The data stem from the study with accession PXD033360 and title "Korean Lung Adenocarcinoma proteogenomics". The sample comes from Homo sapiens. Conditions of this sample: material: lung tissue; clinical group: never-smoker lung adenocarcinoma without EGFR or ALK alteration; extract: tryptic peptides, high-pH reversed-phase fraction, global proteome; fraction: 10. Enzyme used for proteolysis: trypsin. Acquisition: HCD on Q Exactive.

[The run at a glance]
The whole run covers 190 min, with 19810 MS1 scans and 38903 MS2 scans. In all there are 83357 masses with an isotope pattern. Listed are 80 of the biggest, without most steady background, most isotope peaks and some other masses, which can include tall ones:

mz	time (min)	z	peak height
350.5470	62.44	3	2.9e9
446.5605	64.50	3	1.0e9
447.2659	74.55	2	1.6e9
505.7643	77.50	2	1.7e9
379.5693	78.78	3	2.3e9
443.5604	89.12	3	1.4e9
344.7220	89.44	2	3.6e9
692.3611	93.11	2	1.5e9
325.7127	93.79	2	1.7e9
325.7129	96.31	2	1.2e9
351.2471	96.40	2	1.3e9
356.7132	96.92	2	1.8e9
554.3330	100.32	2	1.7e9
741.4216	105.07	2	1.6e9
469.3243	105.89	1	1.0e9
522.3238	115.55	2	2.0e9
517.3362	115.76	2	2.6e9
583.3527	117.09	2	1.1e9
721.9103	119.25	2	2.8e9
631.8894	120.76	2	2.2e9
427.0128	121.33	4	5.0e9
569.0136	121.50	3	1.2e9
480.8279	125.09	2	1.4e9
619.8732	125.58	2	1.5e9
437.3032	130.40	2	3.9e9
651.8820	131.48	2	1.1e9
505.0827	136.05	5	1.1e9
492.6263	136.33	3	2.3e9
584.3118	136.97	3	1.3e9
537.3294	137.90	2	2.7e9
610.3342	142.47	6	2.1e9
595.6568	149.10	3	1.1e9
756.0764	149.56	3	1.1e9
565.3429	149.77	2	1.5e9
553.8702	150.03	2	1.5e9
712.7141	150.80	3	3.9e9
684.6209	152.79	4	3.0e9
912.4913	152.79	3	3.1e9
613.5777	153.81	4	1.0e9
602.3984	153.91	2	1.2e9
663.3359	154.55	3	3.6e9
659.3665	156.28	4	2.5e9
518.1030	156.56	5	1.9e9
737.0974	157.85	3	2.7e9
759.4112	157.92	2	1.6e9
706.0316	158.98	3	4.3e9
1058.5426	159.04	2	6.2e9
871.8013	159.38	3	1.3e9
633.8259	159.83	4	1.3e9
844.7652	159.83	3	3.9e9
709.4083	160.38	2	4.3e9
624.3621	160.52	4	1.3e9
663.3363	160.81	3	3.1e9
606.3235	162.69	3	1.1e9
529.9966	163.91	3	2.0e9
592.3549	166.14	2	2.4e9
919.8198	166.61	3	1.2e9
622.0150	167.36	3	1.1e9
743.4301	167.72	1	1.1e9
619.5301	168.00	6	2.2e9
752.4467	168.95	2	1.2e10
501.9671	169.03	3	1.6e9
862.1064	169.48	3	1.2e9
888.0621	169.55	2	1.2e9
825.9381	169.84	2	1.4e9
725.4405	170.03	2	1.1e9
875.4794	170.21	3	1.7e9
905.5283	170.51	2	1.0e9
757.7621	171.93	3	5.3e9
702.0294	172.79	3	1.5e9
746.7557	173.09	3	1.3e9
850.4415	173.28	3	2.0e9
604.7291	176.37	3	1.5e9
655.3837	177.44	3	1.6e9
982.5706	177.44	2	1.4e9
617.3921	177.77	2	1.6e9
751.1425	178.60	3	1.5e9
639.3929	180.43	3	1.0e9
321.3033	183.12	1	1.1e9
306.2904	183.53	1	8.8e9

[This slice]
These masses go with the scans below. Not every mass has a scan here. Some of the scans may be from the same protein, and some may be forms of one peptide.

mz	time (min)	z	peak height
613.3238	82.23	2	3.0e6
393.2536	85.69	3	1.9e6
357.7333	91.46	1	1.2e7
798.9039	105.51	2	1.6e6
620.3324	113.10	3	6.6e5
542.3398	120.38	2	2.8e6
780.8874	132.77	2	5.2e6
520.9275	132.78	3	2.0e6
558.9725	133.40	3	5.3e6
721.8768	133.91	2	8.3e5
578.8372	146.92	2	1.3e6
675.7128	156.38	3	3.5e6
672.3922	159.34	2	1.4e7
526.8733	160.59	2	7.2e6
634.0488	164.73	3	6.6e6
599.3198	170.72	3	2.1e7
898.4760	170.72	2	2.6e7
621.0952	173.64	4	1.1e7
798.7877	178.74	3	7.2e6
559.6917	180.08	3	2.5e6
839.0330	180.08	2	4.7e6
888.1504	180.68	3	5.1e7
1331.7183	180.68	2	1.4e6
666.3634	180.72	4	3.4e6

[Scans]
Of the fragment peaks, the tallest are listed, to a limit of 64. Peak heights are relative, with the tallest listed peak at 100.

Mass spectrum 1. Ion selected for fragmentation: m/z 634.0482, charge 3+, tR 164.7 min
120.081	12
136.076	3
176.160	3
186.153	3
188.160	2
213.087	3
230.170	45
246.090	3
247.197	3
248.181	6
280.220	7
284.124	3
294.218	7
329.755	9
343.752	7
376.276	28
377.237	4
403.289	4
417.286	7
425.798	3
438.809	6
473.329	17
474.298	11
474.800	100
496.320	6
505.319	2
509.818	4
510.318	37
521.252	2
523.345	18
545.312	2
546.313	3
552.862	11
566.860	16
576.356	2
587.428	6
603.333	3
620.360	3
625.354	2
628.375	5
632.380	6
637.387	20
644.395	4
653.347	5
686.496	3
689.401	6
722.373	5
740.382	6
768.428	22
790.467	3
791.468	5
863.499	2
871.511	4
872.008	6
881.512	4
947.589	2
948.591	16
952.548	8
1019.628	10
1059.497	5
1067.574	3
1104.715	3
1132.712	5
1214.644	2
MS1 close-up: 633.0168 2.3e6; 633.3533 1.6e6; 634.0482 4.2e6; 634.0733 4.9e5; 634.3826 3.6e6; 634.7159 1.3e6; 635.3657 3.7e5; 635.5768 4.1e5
Call: [+229.1629]-K[+229.1629]VFDAIMNFK[+229.1629]
Reliability: confident, 99%
Annotated peaks:
- y1, 376.276
- y2, 523.345
- y3, 637.387
- y4, 768.428
- y5, 881.512
- y6, 952.548
- y7, 1067.574
- y8, 1214.644
- b1, 587.428
- b1(2+), 294.218
- b2, 686.496
- b2(2+), 343.752
- b3(2+), 417.286
- b4, 948.591
- b4(2+), 474.800
- b5, 1019.628
- b5(2+), 510.318
- b6, 1132.712
- b6(2+), 566.860
- b7(2+), 632.380
- b8(2+), 689.401
- y3-NH3, 620.360
- a6, 1104.715
- precursor-NH3(3+), 628.375
- int(MN), 246.090
- Imm-F, 120.081
- intact tag, 230.170

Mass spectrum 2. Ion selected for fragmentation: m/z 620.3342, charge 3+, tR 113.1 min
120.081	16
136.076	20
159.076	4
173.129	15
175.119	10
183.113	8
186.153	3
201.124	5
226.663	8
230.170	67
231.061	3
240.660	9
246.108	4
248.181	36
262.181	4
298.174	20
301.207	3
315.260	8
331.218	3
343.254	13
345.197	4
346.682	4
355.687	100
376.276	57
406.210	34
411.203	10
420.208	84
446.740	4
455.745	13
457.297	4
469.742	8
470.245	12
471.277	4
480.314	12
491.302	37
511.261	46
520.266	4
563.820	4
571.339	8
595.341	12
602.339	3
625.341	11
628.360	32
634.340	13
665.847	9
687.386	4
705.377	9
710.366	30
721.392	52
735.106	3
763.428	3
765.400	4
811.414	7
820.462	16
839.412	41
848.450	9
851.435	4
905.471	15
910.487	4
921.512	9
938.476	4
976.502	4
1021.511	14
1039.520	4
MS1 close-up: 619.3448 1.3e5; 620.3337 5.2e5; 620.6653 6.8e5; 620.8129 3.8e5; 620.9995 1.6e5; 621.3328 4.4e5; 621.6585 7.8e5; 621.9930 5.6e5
Call: [+229.1629]-LHDDEVTVTEDK[+229.1629]
Reliability: confident, 99%
Annotated peaks:
- y1, 376.276
- y2, 491.302
- y4, 721.392
- y5, 820.462
- y6, 921.512
- b1, 343.254
- b2, 480.314
- b2(2+), 240.660
- b3, 595.341
- b3(2+), 298.174
- b4, 710.366
- b4(2+), 355.687
- b5, 839.412
- b5(2+), 420.208
- b6, 938.476
- b6(2+), 469.742
- b7, 1039.520
- b7(2+), 520.266
- y3-H2O, 602.339
- b4-H2O(2+), 346.682
- b5-H2O(2+), 411.203
- b7-H2O, 1021.511
- b7-H2O(2+), 511.261
- a1, 315.260
- a5, 811.414
- a6, 910.487
- int(VT-CO), 173.129
- int(VT-H2O), 183.113
- int(VT), 201.124
- int(DD), 231.061
- intact tag, 230.170

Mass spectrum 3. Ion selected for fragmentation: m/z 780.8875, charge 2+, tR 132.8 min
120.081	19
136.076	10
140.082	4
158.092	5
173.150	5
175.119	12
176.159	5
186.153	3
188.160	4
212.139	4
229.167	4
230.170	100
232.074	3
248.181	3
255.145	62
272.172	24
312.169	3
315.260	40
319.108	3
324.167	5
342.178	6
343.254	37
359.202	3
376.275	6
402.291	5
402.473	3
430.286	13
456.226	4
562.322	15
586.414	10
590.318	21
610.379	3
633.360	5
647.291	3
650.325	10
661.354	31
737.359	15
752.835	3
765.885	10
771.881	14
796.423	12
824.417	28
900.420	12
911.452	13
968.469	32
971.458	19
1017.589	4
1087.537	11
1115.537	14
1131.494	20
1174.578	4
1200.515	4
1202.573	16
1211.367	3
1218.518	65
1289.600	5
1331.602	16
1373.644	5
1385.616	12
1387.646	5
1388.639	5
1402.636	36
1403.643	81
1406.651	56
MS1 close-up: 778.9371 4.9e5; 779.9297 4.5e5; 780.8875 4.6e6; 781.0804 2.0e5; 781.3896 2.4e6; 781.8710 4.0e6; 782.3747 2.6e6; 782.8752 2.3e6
Call: [+229.1629]-LSC[+57.0215]AYSGFSSPR
Reliability: confident, 99%
Annotated peaks:
- y1, 175.119
- y2, 272.172
- y3, 359.202
- y6, 650.325
- y7, 737.359
- y8, 900.420
- y9, 971.458
- y10, 1131.494
- y11, 1218.518
- b1, 343.254
- b2, 430.286
- b3, 590.318
- b4, 661.354
- b5, 824.417
- b6, 911.452
- b7, 968.469
- b8, 1115.537
- b9, 1202.573
- b10, 1289.600
- y1-NH3, 158.092
- y2-NH3, 255.145
- y3-NH3, 342.178
- y11-H2O, 1200.515
- a1, 315.260
- a2, 402.291
- a3, 562.322
- a4, 633.360
- a5, 796.423
- a8, 1087.537
- a9, 1174.578
- precursor-H2O(2+), 771.881
- int(C[+57.0215]A), 232.074
- int(SC[+57.0215]A), 319.108
- Imm-F, 120.081
- Imm-Y, 136.076
- intact tag, 230.170

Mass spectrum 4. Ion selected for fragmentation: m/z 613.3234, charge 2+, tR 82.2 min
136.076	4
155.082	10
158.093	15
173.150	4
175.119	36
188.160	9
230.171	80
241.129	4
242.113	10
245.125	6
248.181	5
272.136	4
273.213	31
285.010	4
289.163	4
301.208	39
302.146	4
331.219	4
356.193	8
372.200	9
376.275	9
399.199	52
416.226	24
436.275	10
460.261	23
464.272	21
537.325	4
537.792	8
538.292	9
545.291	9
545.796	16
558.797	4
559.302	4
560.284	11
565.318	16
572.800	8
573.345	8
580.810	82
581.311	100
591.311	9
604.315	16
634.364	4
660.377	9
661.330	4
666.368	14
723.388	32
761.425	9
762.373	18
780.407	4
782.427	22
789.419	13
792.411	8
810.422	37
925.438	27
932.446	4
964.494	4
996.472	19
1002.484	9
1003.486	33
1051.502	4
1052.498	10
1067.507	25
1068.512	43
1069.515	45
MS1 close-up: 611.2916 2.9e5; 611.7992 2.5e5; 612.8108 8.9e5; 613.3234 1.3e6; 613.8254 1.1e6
Call: [+229.1629]-AYTTGSPGSR
Reliability: confident, 99%
Annotated peaks:
- y1, 175.119
- y4, 416.226
- y6, 560.284
- y7, 661.330
- y8, 762.373
- y9, 925.438
- b1, 301.208
- b2, 464.272
- b3, 565.318
- b4, 666.368
- b5, 723.388
- b6, 810.422
- b8, 964.494
- y1-NH3, 158.093
- y2-NH3, 245.125
- y3-NH3, 302.146
- y4-NH3, 399.199
- b6-H2O, 792.411
- a1, 273.213
- a2, 436.275
- a3, 537.325
- a6, 782.427
- precursor-H2O(2+), 604.315
- int(GSP), 242.113
- Imm-Y, 136.076
- intact tag, 230.171

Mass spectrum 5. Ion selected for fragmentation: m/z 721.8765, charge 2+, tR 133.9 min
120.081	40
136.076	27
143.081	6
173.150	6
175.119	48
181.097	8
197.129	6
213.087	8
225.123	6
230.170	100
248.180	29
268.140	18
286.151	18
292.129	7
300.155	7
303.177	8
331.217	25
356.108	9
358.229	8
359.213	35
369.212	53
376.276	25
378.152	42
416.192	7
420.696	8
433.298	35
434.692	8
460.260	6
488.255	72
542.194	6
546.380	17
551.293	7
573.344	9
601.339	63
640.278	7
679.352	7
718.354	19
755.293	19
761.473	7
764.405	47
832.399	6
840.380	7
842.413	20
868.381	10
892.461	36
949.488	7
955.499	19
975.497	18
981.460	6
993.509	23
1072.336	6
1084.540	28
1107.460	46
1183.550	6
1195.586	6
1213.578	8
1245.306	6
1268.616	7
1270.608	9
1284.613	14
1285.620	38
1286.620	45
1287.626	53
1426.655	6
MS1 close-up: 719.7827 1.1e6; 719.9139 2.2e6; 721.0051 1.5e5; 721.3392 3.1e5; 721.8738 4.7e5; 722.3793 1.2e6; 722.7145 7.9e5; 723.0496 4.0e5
Call: [+229.1629]-EELYQTFQR
Reliability: confident, 99%
Annotated peaks:
- y1, 175.119
- y2, 303.177
- y4, 551.293
- y5, 679.352
- y6, 842.413
- y7, 955.499
- y8, 1084.540
- b1, 359.213
- b2, 488.255
- b3, 601.339
- b4, 764.405
- b5, 892.461
- b6, 993.509
- y2-NH3, 286.151
- b6-H2O, 975.497
- a1, 331.217
- a2, 460.260
- a3, 573.344
- int(YQ), 292.129
- Imm-F, 120.081
- Imm-Y, 136.076
- intact tag, 230.170

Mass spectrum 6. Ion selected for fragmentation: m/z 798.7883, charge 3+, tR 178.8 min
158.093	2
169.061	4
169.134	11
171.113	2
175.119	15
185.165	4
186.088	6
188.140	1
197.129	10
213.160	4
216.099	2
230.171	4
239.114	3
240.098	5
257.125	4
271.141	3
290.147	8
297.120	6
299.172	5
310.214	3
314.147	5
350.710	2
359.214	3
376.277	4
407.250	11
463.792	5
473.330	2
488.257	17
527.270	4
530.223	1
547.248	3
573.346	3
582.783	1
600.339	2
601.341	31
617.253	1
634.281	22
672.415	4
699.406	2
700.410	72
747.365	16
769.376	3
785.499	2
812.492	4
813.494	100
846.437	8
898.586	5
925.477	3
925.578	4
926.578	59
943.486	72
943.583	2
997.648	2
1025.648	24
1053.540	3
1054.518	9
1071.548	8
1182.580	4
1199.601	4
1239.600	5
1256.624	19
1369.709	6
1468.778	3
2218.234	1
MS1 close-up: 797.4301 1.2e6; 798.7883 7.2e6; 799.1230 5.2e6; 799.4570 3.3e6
Call: [+229.1629]-EELVLLVLGQQPVISQEDR
Reliability: confident, 99%
Annotated peaks:
- y1, 175.119
- y2, 290.147
- y4, 547.248
- y5, 634.281
- y6, 747.365
- y7, 846.437
- y8, 943.486
- y9, 1071.548
- y10, 1199.601
- y11, 1256.624
- y12, 1369.709
- y13, 1468.778
- b1, 359.214
- b2, 488.257
- b3, 601.341
- b4, 700.410
- b5, 813.494
- b6, 926.578
- b7, 1025.648
- y1-NH3, 158.093
- y4-NH3, 530.223
- y5-NH3, 617.253
- y8-H2O, 925.477
- y9-H2O, 1053.540
- y9-NH3, 1054.518
- y9-H2O(2+), 527.270
- y10-NH3, 1182.580
- y11-NH3, 1239.600
- a3, 573.346
- a4, 672.415
- a5, 785.499
- a6, 898.586
- a7, 997.648
- int(PV-CO), 169.134
- int(LG), 171.113
- int(LV-CO), 185.165
- int(GQ), 186.088
- int(PV), 197.129
- int(LV), 213.160
- int(SQ), 216.099
- int(QQ), 257.125
- int(LGQ), 299.172
- int(PVI), 310.214
- int(GQQ), 314.147
- intact tag, 230.171

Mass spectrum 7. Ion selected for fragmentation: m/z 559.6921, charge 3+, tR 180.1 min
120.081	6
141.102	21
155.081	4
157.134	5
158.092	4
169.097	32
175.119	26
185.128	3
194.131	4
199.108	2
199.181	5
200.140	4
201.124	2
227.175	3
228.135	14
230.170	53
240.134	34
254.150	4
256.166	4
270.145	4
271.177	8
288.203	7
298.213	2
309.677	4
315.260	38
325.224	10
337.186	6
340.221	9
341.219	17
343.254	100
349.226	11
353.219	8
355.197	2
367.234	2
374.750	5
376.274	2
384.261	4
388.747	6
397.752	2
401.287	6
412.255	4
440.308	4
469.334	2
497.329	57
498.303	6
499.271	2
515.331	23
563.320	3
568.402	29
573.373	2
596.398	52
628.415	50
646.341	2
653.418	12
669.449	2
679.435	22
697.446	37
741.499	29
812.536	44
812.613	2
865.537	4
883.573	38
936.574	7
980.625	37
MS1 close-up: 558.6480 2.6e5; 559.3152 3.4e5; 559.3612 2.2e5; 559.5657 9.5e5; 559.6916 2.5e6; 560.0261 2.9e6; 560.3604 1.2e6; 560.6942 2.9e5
Call: [+229.1629]-IPGVTPAAIINLLR
Reliability: confident, 99%
Annotated peaks:
- y1, 175.119
- y2, 288.203
- y3, 401.287
- y4, 515.331
- y5, 628.415
- y6, 741.499
- y7, 812.536
- y8, 883.573
- y9, 980.625
- b1, 343.254
- b2, 440.308
- b3, 497.329
- b4, 596.398
- b5, 697.446
- b7, 865.537
- b8, 936.574
- y1-NH3, 158.092
- y2-NH3, 271.177
- y3-NH3, 384.261
- y4-NH3, 498.303
- b5-H2O, 679.435
- a1, 315.260
- a3, 469.334
- a4, 568.402
- a5, 669.449
- int(PA-CO), 141.102
- int(PG), 155.081
- int(AI-CO), 157.134
- int(PA), 169.097
- int(AI), 185.128
- int(TP), 199.108
- int(II-CO), 199.181
- int(IN-CO), 200.140
- int(VT), 201.124
- int(II), 227.175
- int(IN), 228.135
- int(PAA), 240.134
- int(PGV), 254.150
- int(AAI), 256.166
- int(TPA), 270.145
- int(AII), 298.213
- int(IIN), 341.219
- int(PAAI), 353.219
- int(PGVT), 355.197
- int(AIIN), 412.255
- intact tag, 230.170

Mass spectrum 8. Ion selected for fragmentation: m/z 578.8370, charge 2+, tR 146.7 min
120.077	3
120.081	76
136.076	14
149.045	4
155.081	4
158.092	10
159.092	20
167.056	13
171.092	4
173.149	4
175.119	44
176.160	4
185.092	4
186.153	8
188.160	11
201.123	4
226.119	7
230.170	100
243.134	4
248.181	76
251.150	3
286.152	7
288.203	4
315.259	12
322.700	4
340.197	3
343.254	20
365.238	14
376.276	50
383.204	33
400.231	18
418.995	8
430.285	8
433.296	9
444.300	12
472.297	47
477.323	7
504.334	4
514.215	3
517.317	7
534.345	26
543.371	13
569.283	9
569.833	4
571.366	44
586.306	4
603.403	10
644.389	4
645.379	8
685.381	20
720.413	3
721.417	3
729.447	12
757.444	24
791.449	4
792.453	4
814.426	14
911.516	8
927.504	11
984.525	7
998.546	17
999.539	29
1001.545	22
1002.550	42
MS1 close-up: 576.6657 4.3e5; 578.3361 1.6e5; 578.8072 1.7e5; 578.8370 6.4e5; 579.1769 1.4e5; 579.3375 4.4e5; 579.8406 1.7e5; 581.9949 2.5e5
Call: [+229.1629]-LEVWPGAR
Reliability: confident, 99%
Annotated peaks:
- y1, 175.119
- y4, 400.231
- y5, 586.306
- y6, 685.381
- y7, 814.426
- b1, 343.254
- b2, 472.297
- b3, 571.366
- b4, 757.444
- b6, 911.516
- y1-NH3, 158.092
- y3-NH3, 286.152
- y4-NH3, 383.204
- y5-NH3, 569.283
- a1, 315.259
- a2, 444.300
- a3, 543.371
- a4, 729.447
- precursor-H2O(2+), 569.833
- int(PGA), 226.119
- Imm-W, 159.092
- intact tag, 230.170

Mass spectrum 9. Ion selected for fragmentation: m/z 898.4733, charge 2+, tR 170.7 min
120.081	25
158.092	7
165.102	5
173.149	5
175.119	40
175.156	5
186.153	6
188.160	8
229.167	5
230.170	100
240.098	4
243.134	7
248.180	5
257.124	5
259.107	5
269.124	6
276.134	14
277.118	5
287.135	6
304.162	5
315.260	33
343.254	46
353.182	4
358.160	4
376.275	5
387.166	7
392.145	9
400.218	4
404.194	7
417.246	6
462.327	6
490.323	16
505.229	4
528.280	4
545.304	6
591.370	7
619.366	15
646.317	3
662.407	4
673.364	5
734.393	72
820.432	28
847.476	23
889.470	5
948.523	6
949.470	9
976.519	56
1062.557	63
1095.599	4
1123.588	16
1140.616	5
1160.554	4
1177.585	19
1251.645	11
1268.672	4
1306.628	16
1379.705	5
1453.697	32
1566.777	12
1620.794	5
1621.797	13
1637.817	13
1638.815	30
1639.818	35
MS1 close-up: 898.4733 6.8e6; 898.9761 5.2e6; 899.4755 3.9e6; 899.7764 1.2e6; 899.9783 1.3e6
Call: [+229.1629]-LFEDLEFQQLER
Reliability: confident, 99%
Annotated peaks:
- y1, 175.119
- y2, 304.162
- y3, 417.246
- y4, 545.304
- y5, 673.364
- y6, 820.432
- y7, 949.470
- y8, 1062.557
- y9, 1177.585
- y10, 1306.628
- y11, 1453.697
- b1, 343.254
- b2, 490.323
- b3, 619.366
- b4, 734.393
- b5, 847.476
- b6, 976.519
- b7, 1123.588
- b8, 1251.645
- b9, 1379.705
- y1-NH3, 158.092
- y2-NH3, 287.135
- y3-NH3, 400.218
- y4-NH3, 528.280
- y9-NH3, 1160.554
- a1, 315.260
- a2, 462.327
- a3, 591.370
- a6, 948.523
- a7, 1095.599
- precursor-H2O(2+), 889.470
- int(LE), 243.134
- int(QQ), 257.124
- int(FE-H2O), 259.107
- int(FQ), 276.134
- int(FE), 277.118
- int(EDL), 358.160
- int(FED), 392.145
- int(FQQ), 404.194
- int(FEDL), 505.229
- Imm-F, 120.081
- intact tag, 230.170

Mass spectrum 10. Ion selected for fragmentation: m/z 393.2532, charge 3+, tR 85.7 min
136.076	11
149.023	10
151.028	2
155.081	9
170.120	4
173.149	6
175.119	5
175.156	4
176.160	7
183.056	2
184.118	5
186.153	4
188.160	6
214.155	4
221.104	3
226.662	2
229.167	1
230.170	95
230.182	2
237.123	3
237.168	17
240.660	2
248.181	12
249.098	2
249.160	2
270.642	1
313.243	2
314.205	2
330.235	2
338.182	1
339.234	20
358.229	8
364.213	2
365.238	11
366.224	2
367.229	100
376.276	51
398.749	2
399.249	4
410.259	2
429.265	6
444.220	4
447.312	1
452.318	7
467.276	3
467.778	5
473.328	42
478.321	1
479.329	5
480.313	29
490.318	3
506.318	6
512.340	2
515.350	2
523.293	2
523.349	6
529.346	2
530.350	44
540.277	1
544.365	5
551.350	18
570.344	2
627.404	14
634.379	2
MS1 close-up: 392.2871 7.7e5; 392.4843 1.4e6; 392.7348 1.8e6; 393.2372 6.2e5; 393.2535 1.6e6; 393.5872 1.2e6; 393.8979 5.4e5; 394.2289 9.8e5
Call: [+229.1629]-HIAPGPK[+229.1629]
Reliability: confident, 99%
Annotated peaks:
- y1, 376.276
- y2, 473.328
- y2(2+), 237.168
- y3, 530.350
- y4, 627.404
- y4(2+), 314.205
- b1, 367.229
- b1(2+), 184.118
- b2, 480.313
- b2(2+), 240.660
- b3, 551.350
- y3-H2O, 512.340
- a1, 339.234
- a2, 452.318
- int(PG), 155.081
- intact tag, 230.170

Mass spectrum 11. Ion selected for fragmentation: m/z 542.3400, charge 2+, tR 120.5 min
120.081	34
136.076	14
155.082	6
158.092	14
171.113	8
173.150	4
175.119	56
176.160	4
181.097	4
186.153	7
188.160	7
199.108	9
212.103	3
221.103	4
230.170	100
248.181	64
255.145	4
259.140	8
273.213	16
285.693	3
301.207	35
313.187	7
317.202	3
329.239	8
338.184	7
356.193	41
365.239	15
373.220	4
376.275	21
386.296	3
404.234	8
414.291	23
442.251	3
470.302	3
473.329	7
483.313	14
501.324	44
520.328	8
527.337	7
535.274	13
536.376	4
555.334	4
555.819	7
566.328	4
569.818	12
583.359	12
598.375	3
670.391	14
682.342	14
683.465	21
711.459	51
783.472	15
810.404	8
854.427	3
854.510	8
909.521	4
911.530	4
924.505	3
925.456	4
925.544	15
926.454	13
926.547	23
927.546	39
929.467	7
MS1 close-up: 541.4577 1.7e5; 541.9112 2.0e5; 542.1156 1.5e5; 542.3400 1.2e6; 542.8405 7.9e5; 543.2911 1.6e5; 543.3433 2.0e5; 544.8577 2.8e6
Call: [+229.1629]-ALSPLPTR
Reliability: confident, 99%
Annotated peaks:
- y1, 175.119
- y3, 373.220
- y5, 583.359
- y6, 670.391
- y7, 783.472
- b1, 301.207
- b2, 414.291
- b3, 501.324
- b4, 598.375
- b5, 711.459
- y1-NH3, 158.092
- y2-NH3, 259.140
- y3-NH3, 356.193
- y5-NH3, 566.328
- b3-H2O, 483.313
- a1, 273.213
- a2, 386.296
- a3, 473.329
- a5, 683.465
- intact tag, 230.170

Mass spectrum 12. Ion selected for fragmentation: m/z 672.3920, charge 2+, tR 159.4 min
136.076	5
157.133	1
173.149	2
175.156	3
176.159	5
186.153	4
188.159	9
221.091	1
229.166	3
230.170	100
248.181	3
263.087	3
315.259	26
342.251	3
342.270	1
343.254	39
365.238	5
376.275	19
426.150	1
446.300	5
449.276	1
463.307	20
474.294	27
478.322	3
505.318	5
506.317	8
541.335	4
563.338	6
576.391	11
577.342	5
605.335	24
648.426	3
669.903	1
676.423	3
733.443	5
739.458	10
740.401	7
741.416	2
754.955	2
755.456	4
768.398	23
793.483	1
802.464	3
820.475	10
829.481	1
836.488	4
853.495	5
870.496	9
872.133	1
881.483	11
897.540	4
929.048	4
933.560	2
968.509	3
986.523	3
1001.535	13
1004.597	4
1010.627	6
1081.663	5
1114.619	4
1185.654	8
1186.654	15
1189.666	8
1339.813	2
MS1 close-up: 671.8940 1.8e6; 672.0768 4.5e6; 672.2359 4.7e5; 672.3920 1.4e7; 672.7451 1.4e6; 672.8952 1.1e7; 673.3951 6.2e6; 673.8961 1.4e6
Call: [+229.1629]-LMMYISK[+229.1629]
Reliability: confident, 99%
Annotated peaks:
- y1, 376.275
- y2, 463.307
- y3, 576.391
- y4, 739.458
- y5, 870.496
- y6, 1001.535
- b1, 343.254
- b2, 474.294
- b3, 605.335
- b4, 768.398
- b5, 881.483
- b6, 968.509
- a1, 315.259
- a2, 446.300
- a3, 577.342
- a4, 740.401
- int(MM), 263.087
- int(MMY), 426.150
- Imm-Y, 136.076
- intact tag, 230.170

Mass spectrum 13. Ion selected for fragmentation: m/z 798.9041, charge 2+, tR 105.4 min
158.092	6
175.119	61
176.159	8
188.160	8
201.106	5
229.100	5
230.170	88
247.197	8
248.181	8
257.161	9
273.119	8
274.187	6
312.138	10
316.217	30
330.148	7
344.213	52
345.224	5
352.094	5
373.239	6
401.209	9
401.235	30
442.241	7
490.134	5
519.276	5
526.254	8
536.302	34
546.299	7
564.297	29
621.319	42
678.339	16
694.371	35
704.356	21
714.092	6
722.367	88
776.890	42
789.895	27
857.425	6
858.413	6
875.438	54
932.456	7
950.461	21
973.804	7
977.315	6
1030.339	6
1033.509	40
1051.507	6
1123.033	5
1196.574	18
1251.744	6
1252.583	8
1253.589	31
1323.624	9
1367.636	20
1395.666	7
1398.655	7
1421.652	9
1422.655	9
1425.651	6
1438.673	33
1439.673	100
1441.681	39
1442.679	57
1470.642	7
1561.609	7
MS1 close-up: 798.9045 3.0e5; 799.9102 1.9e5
Call: [+229.1629]-NGYGTPMTSNAVR
Reliability: confident, 99%
Annotated peaks:
- y1, 175.119
- y2, 274.187
- y3, 345.224
- y5, 546.299
- y8, 875.438
- y10, 1033.509
- y11, 1196.574
- y12, 1253.589
- b1, 344.213
- b2, 401.235
- b3, 564.297
- b4, 621.319
- b5, 722.367
- b7, 950.461
- b8, 1051.507
- b10, 1252.583
- b11, 1323.624
- y1-NH3, 158.092
- y2-NH3, 257.161
- y4-NH3, 442.241
- y8-H2O, 857.425
- y8-NH3, 858.413
- b5-H2O, 704.356
- b7-H2O, 932.456
- a1, 316.217
- a2, 373.239
- a3, 536.302
- a5, 694.371
- precursor-H2O(2+), 789.895
- int(PM-CO), 201.106
- int(PM), 229.100
- int(SNA), 273.119
- int(TPM-H2O), 312.138
- int(TPM), 330.148
- intact tag, 230.170

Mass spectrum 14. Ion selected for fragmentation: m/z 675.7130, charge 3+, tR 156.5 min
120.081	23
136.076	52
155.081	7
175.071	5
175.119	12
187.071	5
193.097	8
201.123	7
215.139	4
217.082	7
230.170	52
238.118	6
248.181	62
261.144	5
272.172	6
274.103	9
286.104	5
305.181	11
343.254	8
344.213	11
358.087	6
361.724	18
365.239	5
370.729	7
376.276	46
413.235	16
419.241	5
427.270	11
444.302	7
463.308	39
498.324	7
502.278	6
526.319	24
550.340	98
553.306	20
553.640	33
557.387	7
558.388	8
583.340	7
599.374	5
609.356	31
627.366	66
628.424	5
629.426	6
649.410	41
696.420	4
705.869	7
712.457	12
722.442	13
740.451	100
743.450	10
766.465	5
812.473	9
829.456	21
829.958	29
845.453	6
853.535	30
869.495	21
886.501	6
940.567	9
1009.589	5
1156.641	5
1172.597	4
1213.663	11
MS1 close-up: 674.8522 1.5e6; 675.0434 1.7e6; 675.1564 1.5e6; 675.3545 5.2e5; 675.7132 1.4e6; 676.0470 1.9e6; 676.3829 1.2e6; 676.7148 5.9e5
Call: unidentified

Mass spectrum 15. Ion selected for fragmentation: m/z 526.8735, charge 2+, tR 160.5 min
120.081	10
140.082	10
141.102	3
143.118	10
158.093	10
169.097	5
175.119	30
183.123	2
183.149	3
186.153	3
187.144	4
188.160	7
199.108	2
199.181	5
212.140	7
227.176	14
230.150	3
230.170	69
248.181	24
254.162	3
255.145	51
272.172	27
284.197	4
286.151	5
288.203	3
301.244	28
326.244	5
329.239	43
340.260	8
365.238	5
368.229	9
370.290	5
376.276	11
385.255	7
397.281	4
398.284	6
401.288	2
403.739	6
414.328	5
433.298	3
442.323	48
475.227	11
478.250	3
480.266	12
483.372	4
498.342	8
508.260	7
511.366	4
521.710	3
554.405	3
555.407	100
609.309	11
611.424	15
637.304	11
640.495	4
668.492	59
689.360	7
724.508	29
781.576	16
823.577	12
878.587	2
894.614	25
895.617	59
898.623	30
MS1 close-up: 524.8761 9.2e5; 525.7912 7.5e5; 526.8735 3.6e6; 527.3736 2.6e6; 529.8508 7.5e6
Call: [+229.1629]-VLLLLPR
Reliability: leaning, 65%
Not ruled out: [+229.1629]-VILILPR, doubtful, 15%; [+229.1629]-VILLLPR, doubtful, 15%
Annotated peaks for the first candidate:
- y1, 175.119
- y2, 272.172
- y3, 385.255
- y4, 498.342
- y5, 611.424
- y6, 724.508
- b1, 329.239
- b2, 442.323
- b3, 555.407
- b4, 668.492
- b5, 781.576
- y1-NH3, 158.093
- y2-H2O, 254.162
- y2-NH3, 255.145
- y3-NH3, 368.229
- a1, 301.244
- a2, 414.328
- a4, 640.495
- int(LL-CO), 199.181
- int(LL), 227.176
- int(LLL), 340.260
- intact tag, 230.170

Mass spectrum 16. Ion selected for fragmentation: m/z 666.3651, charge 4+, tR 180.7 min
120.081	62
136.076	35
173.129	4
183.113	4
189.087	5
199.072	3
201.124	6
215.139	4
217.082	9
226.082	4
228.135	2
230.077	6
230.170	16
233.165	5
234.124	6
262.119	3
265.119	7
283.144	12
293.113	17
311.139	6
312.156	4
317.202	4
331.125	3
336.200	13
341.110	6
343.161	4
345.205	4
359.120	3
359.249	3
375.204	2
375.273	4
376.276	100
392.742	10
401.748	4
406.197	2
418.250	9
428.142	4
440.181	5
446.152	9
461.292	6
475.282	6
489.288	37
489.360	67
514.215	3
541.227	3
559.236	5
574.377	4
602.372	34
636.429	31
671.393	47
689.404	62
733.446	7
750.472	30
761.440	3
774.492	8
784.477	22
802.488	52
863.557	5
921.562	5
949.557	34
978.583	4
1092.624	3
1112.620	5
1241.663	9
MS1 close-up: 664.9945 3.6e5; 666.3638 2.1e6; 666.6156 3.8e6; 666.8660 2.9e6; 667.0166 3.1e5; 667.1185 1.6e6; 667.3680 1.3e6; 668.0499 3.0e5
Call: [+229.1629]-STAISLFYELSENDLNFIK[+229.1629]
Reliability: confident, 99%
Annotated peaks:
- y1, 376.276
- y2, 489.360
- y3, 636.429
- y4, 750.472
- y5, 863.557
- y6, 978.583
- y7, 1092.624
- b1, 317.202
- b2, 418.250
- b3, 489.288
- b4, 602.372
- b5, 689.404
- b6, 802.488
- b7, 949.557
- b8, 1112.620
- b9, 1241.663
- y1-NH3, 359.249
- y4-NH3, 733.446
- b5-H2O, 671.393
- b6-H2O, 784.477
- a3, 461.292
- a4, 574.377
- a6, 774.492
- a7, 921.562
- int(IS-CO), 173.129
- int(IS-H2O), 183.113
- int(SE-CO), 189.087
- int(SE-H2O), 199.072
- int(IS), 201.124
- int(SE), 217.082
- int(LN), 228.135
- int(ND), 230.077
- int(NF-CO), 234.124
- int(NF), 262.119
- int(YE-CO), 265.119
- int(FY-CO), 283.144
- int(YE), 293.113
- int(FY), 311.139
- int(SEN), 331.125
- int(END-H2O), 341.110
- int(NDL), 343.161
- int(END), 359.120
- int(LNF), 375.204
- int(YEL), 406.197
- int(FYE), 440.181
- int(SEND), 446.152
- Imm-F, 120.081
- Imm-Y, 136.076
- intact tag, 230.170

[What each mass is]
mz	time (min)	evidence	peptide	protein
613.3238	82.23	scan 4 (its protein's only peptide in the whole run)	[+229.1629]-AYTTGSPGSR	RIPOR1 (rests on one peptide)
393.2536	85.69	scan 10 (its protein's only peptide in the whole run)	[+229.1629]-HIAPGPK[+229.1629]	SYNM (rests on one peptide)
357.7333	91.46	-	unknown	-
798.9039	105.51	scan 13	[+229.1629]-NGYGTPMTSNAVR	F11R
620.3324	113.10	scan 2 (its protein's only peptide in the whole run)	[+229.1629]-LHDDEVTVTEDK[+229.1629]	RPLP1 (rests on one peptide)
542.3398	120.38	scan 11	[+229.1629]-ALSPLPTR	PHLDB1
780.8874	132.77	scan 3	[+229.1629]-LSC[+57.0215]AYSGFSSPR	F11R
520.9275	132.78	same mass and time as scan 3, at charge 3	[+229.1629]-LSC[+57.0215]AYSGFSSPR	F11R
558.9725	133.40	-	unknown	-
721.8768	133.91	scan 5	[+229.1629]-EELYQTFQR	EEF2
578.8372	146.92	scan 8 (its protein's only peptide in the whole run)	[+229.1629]-LEVWPGAR	RASA4 (or a close relative) (rests on one peptide)
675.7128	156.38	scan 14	unknown	-
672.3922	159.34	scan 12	[+229.1629]-LMMYISK[+229.1629]	EEF2
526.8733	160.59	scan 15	[+229.1629]-VLLLLPR (I or L uncertain)	MTO1 (or a close relative)
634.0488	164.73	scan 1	[+229.1629]-K[+229.1629]VFDAIMNFK[+229.1629]	EEF2
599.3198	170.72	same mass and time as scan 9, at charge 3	[+229.1629]-LFEDLEFQQLER	PHLDB1
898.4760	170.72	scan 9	[+229.1629]-LFEDLEFQQLER	PHLDB1
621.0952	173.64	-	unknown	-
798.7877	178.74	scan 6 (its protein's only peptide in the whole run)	[+229.1629]-EELVLLVLGQQPVISQEDR	RFFL (rests on one peptide)
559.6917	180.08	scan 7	[+229.1629]-IPGVTPAAIINLLR	MTO1
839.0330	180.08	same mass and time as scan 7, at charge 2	[+229.1629]-IPGVTPAAIINLLR	MTO1
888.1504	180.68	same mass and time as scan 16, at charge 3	[+229.1629]-STAISLFYELSENDLNFIK[+229.1629]	EEF2
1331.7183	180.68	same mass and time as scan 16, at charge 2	[+229.1629]-STAISLFYELSENDLNFIK[+229.1629]	EEF2
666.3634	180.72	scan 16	[+229.1629]-STAISLFYELSENDLNFIK[+229.1629]	EEF2

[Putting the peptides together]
- Scans 1, 5, 12 and 16: 4 peptides of Elongation factor 2 (EEF2, P13639). These scans cover residues 72-90, 172-180, 299-308 and 394-400 of its 858 residues.
- Scans 3 and 13: 2 peptides of Junctional adhesion molecule A (F11R, Q9Y624). These scans cover residues 48-59 and 216-228 of its 299 residues.
- Scans 7 and 15: 2 peptides of 5-taurinomethyluridine-[tRNA] synthase subunit MTO1, mitochondrial (MTO1, Q9Y2Z2). These scans cover residues 379-385 and 671-684 of its 717 residues. 1 of the peptides could also come from a close relative.
- Scans 9 and 11: 2 peptides of Pleckstrin homology-like domain family B member 1 (PHLDB1, Q86UU1). These scans cover residues 468-475 and 804-815 of its 1377 residues.